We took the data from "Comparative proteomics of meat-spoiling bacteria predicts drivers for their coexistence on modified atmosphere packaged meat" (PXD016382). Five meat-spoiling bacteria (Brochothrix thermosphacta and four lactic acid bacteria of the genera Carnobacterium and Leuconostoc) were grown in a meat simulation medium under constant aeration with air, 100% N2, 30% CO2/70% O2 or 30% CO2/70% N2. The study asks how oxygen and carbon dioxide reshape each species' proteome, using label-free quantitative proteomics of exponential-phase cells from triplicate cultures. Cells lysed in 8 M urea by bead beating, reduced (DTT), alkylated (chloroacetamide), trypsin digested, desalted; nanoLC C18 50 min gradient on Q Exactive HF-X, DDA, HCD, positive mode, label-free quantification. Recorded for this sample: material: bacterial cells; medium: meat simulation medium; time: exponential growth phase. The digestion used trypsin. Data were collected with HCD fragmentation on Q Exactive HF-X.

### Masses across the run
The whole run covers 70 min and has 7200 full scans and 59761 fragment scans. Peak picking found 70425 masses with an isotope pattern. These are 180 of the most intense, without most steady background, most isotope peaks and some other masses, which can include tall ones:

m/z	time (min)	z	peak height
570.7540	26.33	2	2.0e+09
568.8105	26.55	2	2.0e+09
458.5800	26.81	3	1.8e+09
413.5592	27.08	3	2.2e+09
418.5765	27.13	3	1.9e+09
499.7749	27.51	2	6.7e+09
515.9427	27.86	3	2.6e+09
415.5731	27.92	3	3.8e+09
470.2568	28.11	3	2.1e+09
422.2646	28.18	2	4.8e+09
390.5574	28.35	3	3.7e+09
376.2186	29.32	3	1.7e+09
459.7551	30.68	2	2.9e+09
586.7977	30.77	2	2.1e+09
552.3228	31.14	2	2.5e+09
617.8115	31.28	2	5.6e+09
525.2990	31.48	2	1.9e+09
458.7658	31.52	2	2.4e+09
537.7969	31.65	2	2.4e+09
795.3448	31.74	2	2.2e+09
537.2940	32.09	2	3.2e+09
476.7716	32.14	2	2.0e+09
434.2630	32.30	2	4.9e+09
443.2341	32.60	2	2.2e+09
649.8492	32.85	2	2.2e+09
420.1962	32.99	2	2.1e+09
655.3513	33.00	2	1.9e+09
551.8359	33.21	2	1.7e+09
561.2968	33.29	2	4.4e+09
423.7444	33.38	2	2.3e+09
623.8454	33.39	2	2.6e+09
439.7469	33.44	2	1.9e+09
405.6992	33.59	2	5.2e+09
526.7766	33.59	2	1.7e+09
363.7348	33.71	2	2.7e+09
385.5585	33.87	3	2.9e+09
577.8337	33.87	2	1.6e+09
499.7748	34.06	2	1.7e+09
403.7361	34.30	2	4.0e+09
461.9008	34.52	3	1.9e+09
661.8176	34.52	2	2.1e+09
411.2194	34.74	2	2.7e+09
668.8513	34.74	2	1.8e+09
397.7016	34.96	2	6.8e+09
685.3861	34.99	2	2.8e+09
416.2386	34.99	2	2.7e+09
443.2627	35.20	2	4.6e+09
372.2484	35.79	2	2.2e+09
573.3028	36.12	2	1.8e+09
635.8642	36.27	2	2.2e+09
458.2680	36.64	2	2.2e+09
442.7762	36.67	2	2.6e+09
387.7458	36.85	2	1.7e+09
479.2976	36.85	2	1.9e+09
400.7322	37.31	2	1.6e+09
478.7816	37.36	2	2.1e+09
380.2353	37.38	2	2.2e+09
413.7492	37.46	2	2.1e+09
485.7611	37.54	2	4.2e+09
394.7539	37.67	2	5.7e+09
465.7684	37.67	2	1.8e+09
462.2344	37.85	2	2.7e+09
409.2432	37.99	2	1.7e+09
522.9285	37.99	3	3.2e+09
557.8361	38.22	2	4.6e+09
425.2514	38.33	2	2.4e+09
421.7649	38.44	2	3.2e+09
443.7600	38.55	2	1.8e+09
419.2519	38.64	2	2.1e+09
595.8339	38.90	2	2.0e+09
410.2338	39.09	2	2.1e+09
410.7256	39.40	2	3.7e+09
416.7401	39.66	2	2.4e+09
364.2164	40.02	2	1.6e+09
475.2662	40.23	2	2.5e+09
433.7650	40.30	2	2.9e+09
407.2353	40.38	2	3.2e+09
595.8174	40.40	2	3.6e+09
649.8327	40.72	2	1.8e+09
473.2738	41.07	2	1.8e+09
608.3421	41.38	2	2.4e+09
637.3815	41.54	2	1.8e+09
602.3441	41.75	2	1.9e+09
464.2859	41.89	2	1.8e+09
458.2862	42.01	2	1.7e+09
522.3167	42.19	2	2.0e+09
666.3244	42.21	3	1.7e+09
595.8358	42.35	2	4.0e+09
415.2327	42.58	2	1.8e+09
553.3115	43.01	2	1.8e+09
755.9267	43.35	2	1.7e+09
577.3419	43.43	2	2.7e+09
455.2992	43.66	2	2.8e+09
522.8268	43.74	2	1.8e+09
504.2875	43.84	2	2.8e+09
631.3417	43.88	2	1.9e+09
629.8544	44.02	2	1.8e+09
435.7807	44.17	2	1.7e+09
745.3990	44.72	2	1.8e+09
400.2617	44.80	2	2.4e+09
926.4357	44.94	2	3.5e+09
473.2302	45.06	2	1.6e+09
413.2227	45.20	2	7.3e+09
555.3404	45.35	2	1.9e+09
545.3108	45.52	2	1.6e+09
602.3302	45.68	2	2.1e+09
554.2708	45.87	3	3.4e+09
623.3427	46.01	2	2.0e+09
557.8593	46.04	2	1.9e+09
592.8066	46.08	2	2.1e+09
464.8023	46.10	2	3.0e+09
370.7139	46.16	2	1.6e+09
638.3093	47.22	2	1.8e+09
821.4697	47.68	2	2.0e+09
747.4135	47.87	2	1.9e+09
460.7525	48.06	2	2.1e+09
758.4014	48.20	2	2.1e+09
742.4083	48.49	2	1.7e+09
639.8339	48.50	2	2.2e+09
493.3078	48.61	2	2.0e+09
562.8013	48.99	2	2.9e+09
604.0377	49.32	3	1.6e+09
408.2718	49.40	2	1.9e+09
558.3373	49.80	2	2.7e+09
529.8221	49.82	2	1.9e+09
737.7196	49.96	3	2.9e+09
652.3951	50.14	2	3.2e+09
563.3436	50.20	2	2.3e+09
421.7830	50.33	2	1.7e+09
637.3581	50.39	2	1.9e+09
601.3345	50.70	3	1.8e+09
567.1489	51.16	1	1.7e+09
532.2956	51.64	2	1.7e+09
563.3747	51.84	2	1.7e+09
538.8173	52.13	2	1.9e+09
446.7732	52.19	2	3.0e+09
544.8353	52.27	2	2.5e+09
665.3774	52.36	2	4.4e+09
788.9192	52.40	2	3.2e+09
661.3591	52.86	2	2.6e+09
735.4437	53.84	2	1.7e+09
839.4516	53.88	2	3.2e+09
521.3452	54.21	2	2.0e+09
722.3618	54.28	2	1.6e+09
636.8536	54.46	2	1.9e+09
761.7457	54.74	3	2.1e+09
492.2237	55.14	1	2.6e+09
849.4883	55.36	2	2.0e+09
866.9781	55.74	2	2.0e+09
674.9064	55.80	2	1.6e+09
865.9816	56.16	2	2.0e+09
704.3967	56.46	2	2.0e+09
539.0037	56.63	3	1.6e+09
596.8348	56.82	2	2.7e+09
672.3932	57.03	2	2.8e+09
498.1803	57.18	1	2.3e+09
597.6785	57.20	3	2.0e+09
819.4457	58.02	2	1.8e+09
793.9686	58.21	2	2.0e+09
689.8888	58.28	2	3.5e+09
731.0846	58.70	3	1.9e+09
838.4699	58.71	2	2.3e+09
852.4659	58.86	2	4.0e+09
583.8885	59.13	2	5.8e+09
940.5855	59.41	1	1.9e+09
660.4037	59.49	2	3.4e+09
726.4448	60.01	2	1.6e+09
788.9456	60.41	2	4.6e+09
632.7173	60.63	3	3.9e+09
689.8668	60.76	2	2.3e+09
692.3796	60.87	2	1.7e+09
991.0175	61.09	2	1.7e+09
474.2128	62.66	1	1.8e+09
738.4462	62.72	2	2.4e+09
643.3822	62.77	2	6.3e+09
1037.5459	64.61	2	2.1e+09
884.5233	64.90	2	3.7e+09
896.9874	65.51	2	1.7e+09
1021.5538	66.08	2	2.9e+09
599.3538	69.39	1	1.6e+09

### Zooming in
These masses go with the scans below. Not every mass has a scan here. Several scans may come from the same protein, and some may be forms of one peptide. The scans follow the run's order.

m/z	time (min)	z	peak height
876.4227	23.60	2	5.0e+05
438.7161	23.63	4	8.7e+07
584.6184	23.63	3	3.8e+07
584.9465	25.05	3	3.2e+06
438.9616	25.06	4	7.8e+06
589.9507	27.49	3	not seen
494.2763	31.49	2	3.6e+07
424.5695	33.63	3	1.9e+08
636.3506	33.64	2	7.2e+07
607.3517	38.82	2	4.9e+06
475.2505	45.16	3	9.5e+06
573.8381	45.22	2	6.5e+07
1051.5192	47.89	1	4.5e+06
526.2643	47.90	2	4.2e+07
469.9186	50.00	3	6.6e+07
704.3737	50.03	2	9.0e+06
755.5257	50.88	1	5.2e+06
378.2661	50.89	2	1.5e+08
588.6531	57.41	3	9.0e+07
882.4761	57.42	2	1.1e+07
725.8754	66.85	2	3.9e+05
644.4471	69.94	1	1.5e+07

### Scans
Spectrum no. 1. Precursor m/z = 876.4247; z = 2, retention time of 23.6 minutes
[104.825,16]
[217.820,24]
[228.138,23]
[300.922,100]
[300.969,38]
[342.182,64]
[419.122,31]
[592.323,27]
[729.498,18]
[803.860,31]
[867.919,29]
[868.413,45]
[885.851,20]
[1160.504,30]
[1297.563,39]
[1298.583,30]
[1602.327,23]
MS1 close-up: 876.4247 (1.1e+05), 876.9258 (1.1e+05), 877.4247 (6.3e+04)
Rank 1: LNNIHTSGHGGMEEQK, 0.90
From: Ribonuclease J (rnjA, A0A1D2KE14)
Annotated peaks: 1160.504 [y11] | 1297.563 [y12] | 228.138 [b2] | 342.182 [b3] | 592.323 [b5]

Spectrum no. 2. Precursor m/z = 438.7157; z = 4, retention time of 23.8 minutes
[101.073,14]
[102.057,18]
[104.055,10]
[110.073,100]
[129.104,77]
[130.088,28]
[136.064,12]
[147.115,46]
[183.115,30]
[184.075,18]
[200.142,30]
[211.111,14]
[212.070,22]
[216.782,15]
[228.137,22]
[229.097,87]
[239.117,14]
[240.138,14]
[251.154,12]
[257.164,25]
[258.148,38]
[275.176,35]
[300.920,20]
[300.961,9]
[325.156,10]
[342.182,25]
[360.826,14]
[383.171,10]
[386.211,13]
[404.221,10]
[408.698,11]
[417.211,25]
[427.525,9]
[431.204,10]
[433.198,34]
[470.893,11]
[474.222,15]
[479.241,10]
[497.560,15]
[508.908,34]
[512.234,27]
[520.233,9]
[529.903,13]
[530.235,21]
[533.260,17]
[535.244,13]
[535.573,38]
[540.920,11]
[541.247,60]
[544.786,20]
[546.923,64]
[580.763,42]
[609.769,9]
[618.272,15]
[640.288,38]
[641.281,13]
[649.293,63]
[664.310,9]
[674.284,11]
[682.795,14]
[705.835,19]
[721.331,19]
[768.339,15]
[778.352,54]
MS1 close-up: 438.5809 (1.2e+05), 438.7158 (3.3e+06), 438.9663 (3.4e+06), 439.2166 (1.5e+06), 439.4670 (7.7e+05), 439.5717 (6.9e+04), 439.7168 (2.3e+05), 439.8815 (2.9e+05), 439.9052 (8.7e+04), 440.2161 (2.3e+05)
Rank 1: LNNIHTSGHGGMEEQK, 0.99
From: Ribonuclease J (rnjA, A0A1D2KE14)
Annotated peaks: 147.115 [y1] | 275.176 [y2] | 404.221 [y3] | 533.260 [y4] | 664.310 [y5] | 721.331 [y6] | 778.352 [y7] | 530.235 [y10^2] | 580.763 [y11^2] | 649.293 [y12^2] | 433.198 [y12^3] | 705.835 [y13^2] | 470.893 [y13^3] | 508.908 [y14^3] | 546.923 [y15^3] | 228.137 [b2] | 342.182 [b3] | 129.104 [y1-18] | 130.088 [y1-17] | 257.164 [y2-18] | 258.148 [y2-17] | 386.211 [y3-18] | 640.288 [y12-18^2] | 211.111 [b2-17] | 325.156 [b3-17] | 479.241 [b9-17^2] | 200.142 [a2] | 229.097 [internal-NN] | 239.117 [internal-HT] | 251.154 [internal-IH] | 383.171 [internal-HTSG] | 101.073 [Q immonium] | 102.057 [E immonium] | 104.055 [M immonium] | 110.073 [H immonium]

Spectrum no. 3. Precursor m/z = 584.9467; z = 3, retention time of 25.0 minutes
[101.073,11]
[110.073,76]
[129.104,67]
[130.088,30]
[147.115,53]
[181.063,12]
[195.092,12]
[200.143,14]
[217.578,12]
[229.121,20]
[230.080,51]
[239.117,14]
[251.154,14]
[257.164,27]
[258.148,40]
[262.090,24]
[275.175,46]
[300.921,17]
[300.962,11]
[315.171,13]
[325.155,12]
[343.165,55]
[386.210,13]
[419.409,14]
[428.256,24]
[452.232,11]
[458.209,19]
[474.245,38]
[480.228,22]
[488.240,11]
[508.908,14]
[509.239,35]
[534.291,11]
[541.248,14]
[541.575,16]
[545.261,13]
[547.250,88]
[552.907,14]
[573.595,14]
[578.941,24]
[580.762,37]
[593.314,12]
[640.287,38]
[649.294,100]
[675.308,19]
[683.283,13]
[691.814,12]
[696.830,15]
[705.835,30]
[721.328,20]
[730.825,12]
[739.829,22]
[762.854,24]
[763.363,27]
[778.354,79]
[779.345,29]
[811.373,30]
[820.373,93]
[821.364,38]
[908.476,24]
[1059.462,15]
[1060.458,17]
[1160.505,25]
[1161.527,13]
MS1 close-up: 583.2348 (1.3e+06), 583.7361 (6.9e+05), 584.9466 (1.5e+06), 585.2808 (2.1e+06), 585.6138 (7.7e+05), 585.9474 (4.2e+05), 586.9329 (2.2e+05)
Compared with scan 1, this peptide measures about 0.98 Da heavier. Recurring here: that scan's y11. Shifted by that mass: that scan's b2 to 229.121, b3 to 343.165, b5 to 593.314.
Rank 1: LN(+0.98)NIHTSGHGGMEEQK, 0.98
From: Ribonuclease J (rnjA, A0A1D2KE14)
Annotated peaks: 147.115 [y1] | 275.175 [y2] | 721.328 [y6] | 778.354 [y7] | 458.209 [y8^2] | 1059.462 [y10] | 1160.505 [y11] | 580.762 [y11^2] | 649.294 [y12^2] | 705.835 [y13^2] | 762.854 [y14^2] | 508.908 [y14^3] | 820.373 [y15^2] | 547.250 [y15^3] | 229.121 [b2] | 343.165 [b3] | 593.314 [b5] | 488.240 [b9^2] | 545.261 [b11^2] | 675.308 [b13^2] | 739.829 [b14^2] | 129.104 [y1-18] | 130.088 [y1-17] | 257.164 [y2-18] | 258.148 [y2-17] | 386.210 [y3-18] | 640.287 [y12-18^2] | 696.830 [y13-18^2] | 811.373 [y15-18^2] | 325.155 [b3-18] | 730.825 [b14-18^2] | 315.171 [a3] | 578.941 [precursor-18^3] | 195.092 [internal-GH] | 230.080 [internal-N(+0.98)N] | 239.117 [internal-HT] | 251.154 [internal-IH] | 480.228 [internal-N(+0.98)NIH] | 101.073 [Q immonium] | 110.073 [H immonium] | 763.363 [y14^2 iso1] | 1060.458 [y10 iso1]

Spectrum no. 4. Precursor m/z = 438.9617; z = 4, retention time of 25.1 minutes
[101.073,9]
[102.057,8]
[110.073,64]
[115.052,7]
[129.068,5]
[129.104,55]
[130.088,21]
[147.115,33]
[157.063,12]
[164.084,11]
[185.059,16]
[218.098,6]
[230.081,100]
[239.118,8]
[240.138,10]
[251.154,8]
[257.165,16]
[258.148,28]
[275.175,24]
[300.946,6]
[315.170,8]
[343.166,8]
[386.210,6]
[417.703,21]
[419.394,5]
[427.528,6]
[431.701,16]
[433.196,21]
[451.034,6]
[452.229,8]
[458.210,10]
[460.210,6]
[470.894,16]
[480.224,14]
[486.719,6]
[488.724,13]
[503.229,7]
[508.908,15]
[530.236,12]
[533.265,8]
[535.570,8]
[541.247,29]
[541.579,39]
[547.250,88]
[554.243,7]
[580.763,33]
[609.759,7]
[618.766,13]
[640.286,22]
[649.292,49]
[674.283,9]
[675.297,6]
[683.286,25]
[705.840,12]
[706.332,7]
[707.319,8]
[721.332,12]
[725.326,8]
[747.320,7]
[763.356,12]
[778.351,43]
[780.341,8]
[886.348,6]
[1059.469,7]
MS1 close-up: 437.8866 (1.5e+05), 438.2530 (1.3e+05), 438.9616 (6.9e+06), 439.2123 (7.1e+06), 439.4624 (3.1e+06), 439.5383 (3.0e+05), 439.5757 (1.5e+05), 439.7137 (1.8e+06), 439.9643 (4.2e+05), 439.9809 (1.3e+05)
Rank 1: LN(+0.98)NIHTSGHGGMEEQK, 0.50; or LNN(+0.98)IHTSGHGGMEEQK, 0.50
From: Ribonuclease J (rnjA, A0A1D2KE14)
Annotated peaks for the leading candidate: 147.115 [y1] | 275.175 [y2] | 533.265 [y4] | 721.332 [y6] | 778.351 [y7] | 458.210 [y8^2] | 486.719 [y9^2] | 1059.469 [y10] | 530.236 [y10^2] | 580.763 [y11^2] | 649.292 [y12^2] | 433.196 [y12^3] | 705.840 [y13^2] | 470.894 [y13^3] | 508.908 [y14^3] | 547.250 [y15^3] | 343.166 [b3] | 129.104 [y1-18] | 130.088 [y1-17] | 257.165 [y2-18] | 258.148 [y2-17] | 386.210 [y3-18] | 640.286 [y12-18^2] | 315.170 [a3] | 115.052 [internal-GG] | 230.081 [internal-N(+0.98)N] | 239.118 [internal-HT] | 251.154 [internal-IH] | 480.224 [internal-N(+0.98)NIH] | 101.073 [Q immonium] | 102.057 [E immonium] | 110.073 [H immonium]

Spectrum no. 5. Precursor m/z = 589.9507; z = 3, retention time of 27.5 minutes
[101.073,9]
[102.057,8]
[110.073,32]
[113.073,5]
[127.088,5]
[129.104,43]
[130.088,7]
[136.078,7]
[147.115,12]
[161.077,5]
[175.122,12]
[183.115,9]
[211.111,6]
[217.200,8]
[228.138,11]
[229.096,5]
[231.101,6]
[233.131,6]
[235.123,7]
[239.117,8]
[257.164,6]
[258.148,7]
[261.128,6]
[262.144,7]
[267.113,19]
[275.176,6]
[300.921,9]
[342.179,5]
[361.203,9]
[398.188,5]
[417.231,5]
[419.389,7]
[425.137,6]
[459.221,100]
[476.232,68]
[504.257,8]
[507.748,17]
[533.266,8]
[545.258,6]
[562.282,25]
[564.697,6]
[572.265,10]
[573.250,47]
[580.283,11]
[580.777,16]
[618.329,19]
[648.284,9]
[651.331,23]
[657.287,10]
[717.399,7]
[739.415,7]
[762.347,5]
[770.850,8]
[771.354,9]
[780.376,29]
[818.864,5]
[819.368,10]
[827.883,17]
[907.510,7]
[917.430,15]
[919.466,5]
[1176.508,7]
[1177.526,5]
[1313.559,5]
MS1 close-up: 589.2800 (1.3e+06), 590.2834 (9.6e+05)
Relative to scan 1, this peptide measures about 16.00 Da heavier. Shared peaks include scan 1's b2 and b3. Moved by the same mass: scan 1's y11 to 1176.508, y12 to 1313.559.
Rank 1: LNNIHTSGHGGM(+15.99)EEQK, 0.90
From: Ribonuclease J (rnjA, A0A1D2KE14)
Annotated peaks: 147.115 [y1] | 275.176 [y2] | 533.266 [y4] | 1176.508 [y11] | 1313.559 [y12] | 657.287 [y12^2] | 770.850 [y14^2] | 827.883 [y15^2] | 228.138 [b2] | 342.179 [b3] | 129.104 [y1-18] | 130.088 [y1-17] | 257.164 [y2-18] | 258.148 [y2-17] | 648.284 [y12-18^2] | 762.347 [y14-17^2] | 818.864 [y15-18^2] | 819.368 [y15-17^2] | 211.111 [b2-17] | 507.748 [b10-17^2] | 101.073 [Q immonium] | 102.057 [E immonium] | 110.073 [H immonium] | 771.354 [y14^2 iso1]

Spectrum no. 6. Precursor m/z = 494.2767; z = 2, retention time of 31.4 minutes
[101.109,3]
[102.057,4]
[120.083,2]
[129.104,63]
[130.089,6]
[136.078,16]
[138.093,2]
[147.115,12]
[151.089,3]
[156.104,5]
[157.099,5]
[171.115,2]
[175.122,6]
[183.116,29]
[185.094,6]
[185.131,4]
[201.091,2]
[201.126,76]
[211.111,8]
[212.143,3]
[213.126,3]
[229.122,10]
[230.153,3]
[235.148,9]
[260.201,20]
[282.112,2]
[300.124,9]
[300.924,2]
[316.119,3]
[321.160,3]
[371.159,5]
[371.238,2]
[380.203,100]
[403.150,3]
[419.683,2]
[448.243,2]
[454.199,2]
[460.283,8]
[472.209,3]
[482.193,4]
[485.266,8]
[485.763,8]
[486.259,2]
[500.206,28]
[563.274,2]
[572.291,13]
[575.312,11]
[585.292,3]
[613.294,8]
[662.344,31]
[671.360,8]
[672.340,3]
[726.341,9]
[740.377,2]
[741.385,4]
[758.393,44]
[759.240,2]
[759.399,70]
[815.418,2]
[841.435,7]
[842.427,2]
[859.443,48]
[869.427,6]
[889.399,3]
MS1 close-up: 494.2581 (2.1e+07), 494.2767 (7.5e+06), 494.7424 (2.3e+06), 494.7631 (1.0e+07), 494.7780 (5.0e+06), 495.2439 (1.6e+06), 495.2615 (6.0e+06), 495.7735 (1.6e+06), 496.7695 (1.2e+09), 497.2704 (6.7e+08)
Rank 1: KTSVSFYR, 0.90
From: Ribonuclease J (rnjA, A0A1D2KE14)
Annotated peaks: 175.122 [y1] | 572.291 [y4] | 671.360 [y5] | 758.393 [y6] | 859.443 [y7] | 230.153 [b2] | 321.160 [y2-17] | 740.377 [y6-18] | 841.435 [y7-18] | 212.143 [b2-18] | 213.126 [b2-17] | 486.259 [b5-17] | 101.109 [a1] | 485.266 [precursor-18^2] | 485.763 [precursor-17^2] | 120.083 [F immonium] | 136.078 [Y immonium]
Further peaks fit a co-eluting peptide: EVPSDAEIK (2+, m/z 494.26): 147.115 [y1] | 229.122 [b2] | 260.201 [y2] | 460.283 [y4] | 575.312 [y5] | 662.344 [y6] | 759.399 [y7]

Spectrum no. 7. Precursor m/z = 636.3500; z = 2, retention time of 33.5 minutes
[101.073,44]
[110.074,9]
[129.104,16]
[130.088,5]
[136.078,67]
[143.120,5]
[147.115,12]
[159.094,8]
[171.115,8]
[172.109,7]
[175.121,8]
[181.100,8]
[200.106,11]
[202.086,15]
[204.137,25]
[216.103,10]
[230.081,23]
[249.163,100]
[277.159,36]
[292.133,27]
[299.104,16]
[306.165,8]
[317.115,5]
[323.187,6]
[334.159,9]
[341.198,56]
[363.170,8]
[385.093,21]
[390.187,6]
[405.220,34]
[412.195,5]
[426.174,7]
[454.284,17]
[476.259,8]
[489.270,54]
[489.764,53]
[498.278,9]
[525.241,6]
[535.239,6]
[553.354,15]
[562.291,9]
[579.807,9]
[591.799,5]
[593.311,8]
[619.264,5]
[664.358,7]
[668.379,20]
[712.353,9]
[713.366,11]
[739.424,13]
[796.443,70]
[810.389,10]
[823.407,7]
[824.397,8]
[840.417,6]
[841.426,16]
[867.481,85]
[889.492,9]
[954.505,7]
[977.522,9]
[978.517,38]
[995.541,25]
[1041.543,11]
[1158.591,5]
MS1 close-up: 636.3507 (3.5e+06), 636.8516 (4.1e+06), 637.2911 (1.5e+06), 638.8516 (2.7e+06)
Rank 1: LYQAGADVIHGK, 0.99
From: Ribonuclease J (rnjA, A0A1D2KE14)
Annotated peaks: 147.115 [y1] | 204.137 [y2] | 341.198 [y3] | 454.284 [y4] | 553.354 [y5] | 668.379 [y6] | 739.424 [y7] | 796.443 [y8] | 867.481 [y9] | 995.541 [y10] | 498.278 [y10^2] | 579.807 [y11^2] | 277.159 [b2] | 405.220 [b3] | 476.259 [b4] | 129.104 [y1-18] | 130.088 [y1-17] | 323.187 [y3-18] | 977.522 [y10-18] | 978.517 [y10-17] | 489.270 [y10-18^2] | 489.764 [y10-17^2] | 249.163 [a2] | 172.109 [internal-QA-28] | 200.106 [internal-QA] | 292.133 [internal-YQ] | 363.170 [internal-YQA] | 101.073 [Q immonium] | 110.074 [H immonium] | 136.078 [Y immonium]

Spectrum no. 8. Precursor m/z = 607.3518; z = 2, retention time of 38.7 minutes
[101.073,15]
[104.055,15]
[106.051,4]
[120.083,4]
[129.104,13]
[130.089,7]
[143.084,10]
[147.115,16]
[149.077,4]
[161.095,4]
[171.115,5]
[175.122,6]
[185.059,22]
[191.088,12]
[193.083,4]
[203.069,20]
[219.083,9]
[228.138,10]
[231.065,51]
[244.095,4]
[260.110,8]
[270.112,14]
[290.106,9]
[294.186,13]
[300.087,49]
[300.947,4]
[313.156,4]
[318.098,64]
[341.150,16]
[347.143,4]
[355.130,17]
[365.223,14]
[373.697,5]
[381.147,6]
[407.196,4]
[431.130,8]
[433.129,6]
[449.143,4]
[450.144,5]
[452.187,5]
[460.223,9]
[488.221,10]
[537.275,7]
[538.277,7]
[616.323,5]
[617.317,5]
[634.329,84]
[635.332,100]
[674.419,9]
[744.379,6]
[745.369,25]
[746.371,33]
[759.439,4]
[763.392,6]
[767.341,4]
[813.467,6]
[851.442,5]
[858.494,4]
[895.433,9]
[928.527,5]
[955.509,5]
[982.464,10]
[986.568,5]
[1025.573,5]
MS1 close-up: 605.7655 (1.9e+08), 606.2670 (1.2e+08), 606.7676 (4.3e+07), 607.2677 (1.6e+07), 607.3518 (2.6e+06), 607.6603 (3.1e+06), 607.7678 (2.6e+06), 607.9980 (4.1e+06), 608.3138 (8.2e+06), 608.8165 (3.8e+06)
Rank 1: VQQVVEAAIEK, 0.90
From: Ribonuclease J (rnjA, A0A1D2KE14)
Annotated peaks: 147.115 [y1] | 759.439 [y7] | 986.568 [y9] | 228.138 [b2] | 129.104 [y1-18] | 130.089 [y1-17] | 101.073 [Q immonium]
Further peaks fit a co-eluting peptide: DDSMQPGDAFK (2+, m/z 605.76): 231.065 [b2] | 294.186 [y2] | 318.098 [b3] | 365.223 [y3] | 449.143 [b4] | 537.275 [y5] | 634.329 [y6]

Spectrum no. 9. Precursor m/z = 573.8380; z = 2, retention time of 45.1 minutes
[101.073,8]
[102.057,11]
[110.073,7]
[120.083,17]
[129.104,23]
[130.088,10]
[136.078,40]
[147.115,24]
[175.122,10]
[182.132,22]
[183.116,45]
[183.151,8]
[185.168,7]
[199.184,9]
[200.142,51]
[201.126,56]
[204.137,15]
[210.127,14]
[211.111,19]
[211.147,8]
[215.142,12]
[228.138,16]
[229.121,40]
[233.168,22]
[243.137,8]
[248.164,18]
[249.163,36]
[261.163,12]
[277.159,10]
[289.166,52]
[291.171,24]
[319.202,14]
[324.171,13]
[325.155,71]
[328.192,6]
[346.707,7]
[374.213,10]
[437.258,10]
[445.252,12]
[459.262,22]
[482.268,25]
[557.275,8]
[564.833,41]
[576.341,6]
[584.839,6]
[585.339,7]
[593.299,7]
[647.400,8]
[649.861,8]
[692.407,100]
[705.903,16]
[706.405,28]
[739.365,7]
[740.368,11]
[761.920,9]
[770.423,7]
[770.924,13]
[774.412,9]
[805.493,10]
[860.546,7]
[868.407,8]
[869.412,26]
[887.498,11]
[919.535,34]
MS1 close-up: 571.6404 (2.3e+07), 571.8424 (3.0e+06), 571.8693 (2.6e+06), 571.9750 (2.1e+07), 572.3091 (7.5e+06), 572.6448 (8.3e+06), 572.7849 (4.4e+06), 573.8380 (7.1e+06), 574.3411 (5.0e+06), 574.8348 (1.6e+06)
Rank 1: QVNLPIYATK, 0.99
From: Ribonuclease J (rnjA, A0A1D2KE14)
Annotated peaks: 147.115 [y1] | 248.164 [y2] | 319.202 [y3] | 482.268 [y4] | 692.407 [y6] | 346.707 [y6^2] | 805.493 [y7] | 919.535 [y8] | 228.138 [b2] | 129.104 [y1-18] | 130.088 [y1-17] | 210.127 [b2-18] | 211.111 [b2-17] | 324.171 [b3-18] | 325.155 [b3-17] | 437.258 [b4-18] | 647.400 [b6-18] | 101.073 [a1] | 200.142 [a2] | 564.833 [precursor-18^2] | 183.151 [internal-LP-28] | 211.147 [internal-LP] | 249.163 [internal-IY-28] | 277.159 [internal-IY] | 374.213 [internal-PIY] | 445.252 [internal-PIYA] | 136.078 [Y immonium]

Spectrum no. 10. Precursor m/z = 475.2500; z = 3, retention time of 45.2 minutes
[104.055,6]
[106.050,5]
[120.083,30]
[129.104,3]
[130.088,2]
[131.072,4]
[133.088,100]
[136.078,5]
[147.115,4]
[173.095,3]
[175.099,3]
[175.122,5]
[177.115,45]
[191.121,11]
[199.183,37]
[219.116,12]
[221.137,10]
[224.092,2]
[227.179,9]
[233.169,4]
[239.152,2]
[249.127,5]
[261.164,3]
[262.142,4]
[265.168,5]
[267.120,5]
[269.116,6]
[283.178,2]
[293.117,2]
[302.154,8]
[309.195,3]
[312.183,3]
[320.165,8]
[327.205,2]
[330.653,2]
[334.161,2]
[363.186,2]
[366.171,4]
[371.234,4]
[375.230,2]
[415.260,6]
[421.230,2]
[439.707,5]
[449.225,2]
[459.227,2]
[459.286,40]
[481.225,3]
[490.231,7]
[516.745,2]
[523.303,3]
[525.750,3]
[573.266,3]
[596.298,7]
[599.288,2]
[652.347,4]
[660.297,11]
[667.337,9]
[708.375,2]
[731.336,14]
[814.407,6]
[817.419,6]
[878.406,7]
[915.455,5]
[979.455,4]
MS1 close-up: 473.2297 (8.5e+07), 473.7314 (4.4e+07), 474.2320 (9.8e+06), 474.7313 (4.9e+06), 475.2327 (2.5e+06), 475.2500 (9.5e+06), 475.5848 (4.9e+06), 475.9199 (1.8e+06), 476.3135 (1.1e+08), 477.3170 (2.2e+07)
Rank 1: IIFATFASNM(+15.99)HR, 0.99
From: Ribonuclease J (rnjA, A0A1D2KE14)
Annotated peaks: 175.122 [y1] | 312.183 [y2] | 573.266 [y4] | 660.297 [y5] | 330.653 [y5^2] | 731.336 [y6] | 366.171 [y6^2] | 878.406 [y7] | 439.707 [y7^2] | 979.455 [y8] | 490.231 [y8^2] | 525.750 [y9^2] | 599.288 [y10^2] | 227.179 [b2] | 596.298 [y5-64] | 667.337 [y6-64] | 814.407 [y7-64] | 915.455 [y8-64] | 481.225 [y8-18^2] | 516.745 [y9-18^2] | 199.183 [a2] | 302.154 [internal-FAT-18] | 320.165 [internal-FAT] | 104.055 [M immonium] | 120.083 [F immonium]

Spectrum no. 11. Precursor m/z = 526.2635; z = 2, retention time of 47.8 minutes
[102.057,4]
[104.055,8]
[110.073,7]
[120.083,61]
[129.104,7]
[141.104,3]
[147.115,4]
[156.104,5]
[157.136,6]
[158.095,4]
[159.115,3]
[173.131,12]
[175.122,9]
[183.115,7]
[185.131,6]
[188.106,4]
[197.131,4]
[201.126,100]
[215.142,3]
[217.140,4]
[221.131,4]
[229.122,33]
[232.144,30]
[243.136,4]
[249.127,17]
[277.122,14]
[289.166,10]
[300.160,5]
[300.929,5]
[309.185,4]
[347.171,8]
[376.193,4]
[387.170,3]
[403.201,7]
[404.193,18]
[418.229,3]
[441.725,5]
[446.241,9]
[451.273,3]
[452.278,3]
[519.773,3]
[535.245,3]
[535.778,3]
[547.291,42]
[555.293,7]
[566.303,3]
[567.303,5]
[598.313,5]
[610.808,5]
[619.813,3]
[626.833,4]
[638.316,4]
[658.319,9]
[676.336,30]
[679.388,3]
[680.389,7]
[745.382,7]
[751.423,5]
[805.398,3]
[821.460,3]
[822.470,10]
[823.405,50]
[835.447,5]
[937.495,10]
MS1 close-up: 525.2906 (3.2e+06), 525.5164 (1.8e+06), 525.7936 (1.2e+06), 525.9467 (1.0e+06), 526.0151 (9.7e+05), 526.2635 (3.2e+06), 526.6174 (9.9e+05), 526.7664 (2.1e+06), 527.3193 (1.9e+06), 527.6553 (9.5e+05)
Rank 1: DIFETVDGR, 0.99
From: Ribonuclease J (rnjA, A0A1D2KE14)
Annotated peaks: 175.122 [y1] | 232.144 [y2] | 347.171 [y3] | 446.241 [y4] | 547.291 [y5] | 676.336 [y6] | 823.405 [y7] | 229.122 [b2] | 376.193 [b3] | 158.095 [y1-17] | 658.319 [y6-18] | 805.398 [y7-18] | 403.201 [y7-18^2] | 201.126 [a2] | 249.127 [internal-FE-28] | 277.122 [internal-FE] | 102.057 [E immonium] | 120.083 [F immonium]

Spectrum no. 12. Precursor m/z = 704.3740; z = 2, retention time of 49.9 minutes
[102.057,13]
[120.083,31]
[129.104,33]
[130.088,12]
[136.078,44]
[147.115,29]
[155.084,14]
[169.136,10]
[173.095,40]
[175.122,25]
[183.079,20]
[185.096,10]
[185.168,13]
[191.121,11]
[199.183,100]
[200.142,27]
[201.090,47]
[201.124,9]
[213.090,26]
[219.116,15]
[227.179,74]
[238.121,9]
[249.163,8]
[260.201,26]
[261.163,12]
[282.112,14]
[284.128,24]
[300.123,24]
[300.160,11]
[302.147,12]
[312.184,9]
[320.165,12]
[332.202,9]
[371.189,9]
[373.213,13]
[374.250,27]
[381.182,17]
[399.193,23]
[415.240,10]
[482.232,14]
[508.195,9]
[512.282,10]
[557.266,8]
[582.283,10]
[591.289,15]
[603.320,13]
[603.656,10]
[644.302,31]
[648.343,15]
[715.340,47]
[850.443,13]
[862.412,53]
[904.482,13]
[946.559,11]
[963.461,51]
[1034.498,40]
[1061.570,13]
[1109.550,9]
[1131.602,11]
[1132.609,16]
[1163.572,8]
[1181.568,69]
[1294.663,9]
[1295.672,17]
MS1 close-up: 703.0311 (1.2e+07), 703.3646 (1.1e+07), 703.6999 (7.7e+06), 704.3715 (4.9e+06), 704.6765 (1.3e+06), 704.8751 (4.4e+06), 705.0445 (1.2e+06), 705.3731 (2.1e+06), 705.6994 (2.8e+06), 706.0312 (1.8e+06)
Compared with scan 10, the neutral mass is about 15.99 Da lighter. Recurring here: that scan's b2, y1 and y2. Shifted by that mass: scan 10's y4 to 557.266, y5 to 644.302, y6 to 715.340, y7 to 862.412, y8 to 963.461.
Rank 1: IIFATFASNMHR, 0.99
From: Ribonuclease J (rnjA, A0A1D2KE14)
Annotated peaks: 175.122 [y1] | 312.184 [y2] | 557.266 [y4] | 644.302 [y5] | 715.340 [y6] | 862.412 [y7] | 963.461 [y8] | 482.232 [y8^2] | 1034.498 [y9] | 1181.568 [y10] | 591.289 [y10^2] | 1294.663 [y11] | 227.179 [b2] | 374.250 [b3] | 582.283 [y10-18^2] | 199.183 [a2] | 155.084 [internal-AT-18] | 173.095 [internal-AT] | 191.121 [internal-FA-28] | 219.116 [internal-FA] | 261.163 [internal-IF] | 320.165 [internal-FAT] | 332.202 [internal-IFA] | 120.083 [F immonium]

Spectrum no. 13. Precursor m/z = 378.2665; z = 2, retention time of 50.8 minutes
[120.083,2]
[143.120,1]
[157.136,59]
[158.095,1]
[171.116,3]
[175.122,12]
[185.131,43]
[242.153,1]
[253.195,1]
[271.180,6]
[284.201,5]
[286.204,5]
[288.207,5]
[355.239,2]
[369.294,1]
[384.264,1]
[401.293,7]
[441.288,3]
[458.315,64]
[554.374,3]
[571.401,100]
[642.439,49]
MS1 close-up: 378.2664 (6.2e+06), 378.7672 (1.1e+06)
Rank 1: LALGLIR, 0.99
From: Ribonuclease J (rnjA, A0A1D2KE14)
Annotated peaks: 175.122 [y1] | 288.207 [y2] | 401.293 [y3] | 458.315 [y4] | 571.401 [y5] | 286.204 [y5^2] | 642.439 [y6] | 185.131 [b2] | 355.239 [b4] | 158.095 [y1-17] | 271.180 [y2-17] | 384.264 [y3-17] | 441.288 [y4-17] | 554.374 [y5-17] | 157.136 [a2] | 143.120 [internal-LG-28] | 171.116 [internal-LG] | 242.153 [internal-ALG] | 284.201 [internal-LGL]

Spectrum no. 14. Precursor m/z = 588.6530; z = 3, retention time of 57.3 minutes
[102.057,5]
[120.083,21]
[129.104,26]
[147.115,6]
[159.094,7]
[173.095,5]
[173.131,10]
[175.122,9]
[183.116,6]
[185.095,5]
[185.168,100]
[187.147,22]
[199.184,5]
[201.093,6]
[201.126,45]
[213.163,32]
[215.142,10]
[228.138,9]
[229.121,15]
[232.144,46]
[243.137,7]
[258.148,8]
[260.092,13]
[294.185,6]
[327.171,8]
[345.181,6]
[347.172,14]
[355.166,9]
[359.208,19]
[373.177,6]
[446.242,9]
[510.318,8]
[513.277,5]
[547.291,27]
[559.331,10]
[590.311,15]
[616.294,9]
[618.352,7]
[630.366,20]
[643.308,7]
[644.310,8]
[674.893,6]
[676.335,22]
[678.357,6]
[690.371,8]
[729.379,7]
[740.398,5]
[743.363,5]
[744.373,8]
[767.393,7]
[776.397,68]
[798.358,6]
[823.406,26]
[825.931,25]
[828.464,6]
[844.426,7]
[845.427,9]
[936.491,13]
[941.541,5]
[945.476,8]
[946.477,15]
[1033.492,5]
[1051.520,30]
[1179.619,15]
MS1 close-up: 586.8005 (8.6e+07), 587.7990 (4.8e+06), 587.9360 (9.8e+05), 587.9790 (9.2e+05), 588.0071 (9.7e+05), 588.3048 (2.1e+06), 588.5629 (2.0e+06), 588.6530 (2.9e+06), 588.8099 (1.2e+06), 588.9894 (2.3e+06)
Relative to scan 11, this peptide measures about 712.42 Da heavier. Recurring here: scan 11's y1, y2, y3, y4, y5, y6 and y7. Shifted by that mass: that scan's b2 to 941.541 (b9 here).
Rank 1: IVGDSIKDIFETVDGR, 0.99
From: Ribonuclease J (rnjA, A0A1D2KE14)
Annotated peaks: 175.122 [y1] | 232.144 [y2] | 347.172 [y3] | 446.242 [y4] | 547.291 [y5] | 676.335 [y6] | 823.406 [y7] | 936.491 [y8] | 1051.520 [y9] | 1179.619 [y10] | 590.311 [y10^2] | 690.371 [y12^2] | 776.397 [y14^2] | 825.931 [y15^2] | 213.163 [b2] | 828.464 [b8] | 941.541 [b9] | 767.393 [y14-18^2] | 185.168 [a2] | 173.131 [internal-SI-28] | 183.116 [internal-SI-18] | 201.126 [internal-SI] | 229.121 [internal-DI] | 260.092 [internal-GDS] | 373.177 [internal-GDSI] | 102.057 [E immonium] | 120.083 [F immonium]

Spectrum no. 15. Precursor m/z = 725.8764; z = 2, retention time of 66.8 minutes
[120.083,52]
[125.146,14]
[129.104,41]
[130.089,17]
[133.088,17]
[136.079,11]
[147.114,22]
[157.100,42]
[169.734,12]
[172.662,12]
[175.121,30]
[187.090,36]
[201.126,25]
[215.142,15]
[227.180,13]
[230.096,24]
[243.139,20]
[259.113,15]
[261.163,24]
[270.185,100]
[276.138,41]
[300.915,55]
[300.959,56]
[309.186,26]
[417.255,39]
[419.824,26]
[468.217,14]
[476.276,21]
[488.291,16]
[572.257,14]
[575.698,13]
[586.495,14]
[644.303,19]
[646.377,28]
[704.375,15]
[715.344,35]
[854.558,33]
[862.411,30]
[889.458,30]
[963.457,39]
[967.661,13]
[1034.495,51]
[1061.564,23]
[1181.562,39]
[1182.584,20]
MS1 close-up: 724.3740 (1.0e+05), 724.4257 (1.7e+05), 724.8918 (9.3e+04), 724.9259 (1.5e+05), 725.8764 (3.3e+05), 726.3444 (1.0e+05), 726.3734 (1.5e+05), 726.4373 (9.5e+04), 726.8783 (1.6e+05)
Against scan 12, this peptide measures about 43.00 Da heavier. Recurring here: that scan's y1, y5, y6, y7, y8, y9 and y10. Moved by the same mass: scan 12's b2 to 270.185, b3 to 417.255.
Rank 1: (+43.01)-IIFATFASNMHR, 0.90
From: Ribonuclease J (rnjA, A0A1D2KE14)
Annotated peaks: 175.121 [y1] | 644.303 [y5] | 715.344 [y6] | 862.411 [y7] | 963.457 [y8] | 1034.495 [y9] | 1181.562 [y10] | 157.100 [b1] | 270.185 [b2] | 417.255 [b3] | 488.291 [b4] | 129.104 [a1] | 261.163 [internal-IF] | 120.083 [F immonium]

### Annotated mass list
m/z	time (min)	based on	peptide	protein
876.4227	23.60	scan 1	LNNIHTSGHGGMEEQK	rnjA
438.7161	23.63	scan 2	LNNIHTSGHGGMEEQK	rnjA
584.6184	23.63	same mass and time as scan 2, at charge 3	LNNIHTSGHGGMEEQK	rnjA
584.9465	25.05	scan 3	LN(+0.98)NIHTSGHGGMEEQK	rnjA
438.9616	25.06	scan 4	LN(+0.98)NIHTSGHGGMEEQK (site uncertain)	rnjA
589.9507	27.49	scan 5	LNNIHTSGHGGM(+15.99)EEQK	rnjA
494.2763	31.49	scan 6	KTSVSFYR	rnjA
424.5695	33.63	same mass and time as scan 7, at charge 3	LYQAGADVIHGK	rnjA
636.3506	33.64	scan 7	LYQAGADVIHGK	rnjA
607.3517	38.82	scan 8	VQQVVEAAIEK	rnjA
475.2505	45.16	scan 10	IIFATFASNM(+15.99)HR	rnjA
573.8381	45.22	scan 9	QVNLPIYATK	rnjA
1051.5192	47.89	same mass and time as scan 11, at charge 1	DIFETVDGR	rnjA
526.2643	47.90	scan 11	DIFETVDGR	rnjA
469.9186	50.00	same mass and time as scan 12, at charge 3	IIFATFASNMHR	rnjA
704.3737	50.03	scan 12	IIFATFASNMHR	rnjA
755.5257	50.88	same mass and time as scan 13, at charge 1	LALGLIR	rnjA
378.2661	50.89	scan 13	LALGLIR	rnjA
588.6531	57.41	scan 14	IVGDSIKDIFETVDGR	rnjA
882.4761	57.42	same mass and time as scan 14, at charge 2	IVGDSIKDIFETVDGR	rnjA
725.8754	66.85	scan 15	(+43.01)-IIFATFASNMHR	rnjA
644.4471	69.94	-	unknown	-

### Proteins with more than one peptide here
- Scans 1, 2, 3, 4, 5, 6, 7, 8, 9, 10, 11, 12, 13, 14 and 15: 9 peptides of Ribonuclease J (rnjA, A0A1D2KE14). These scans cover residues 89-105, 132-139, 210-248 and 348-375 of its 558 residues.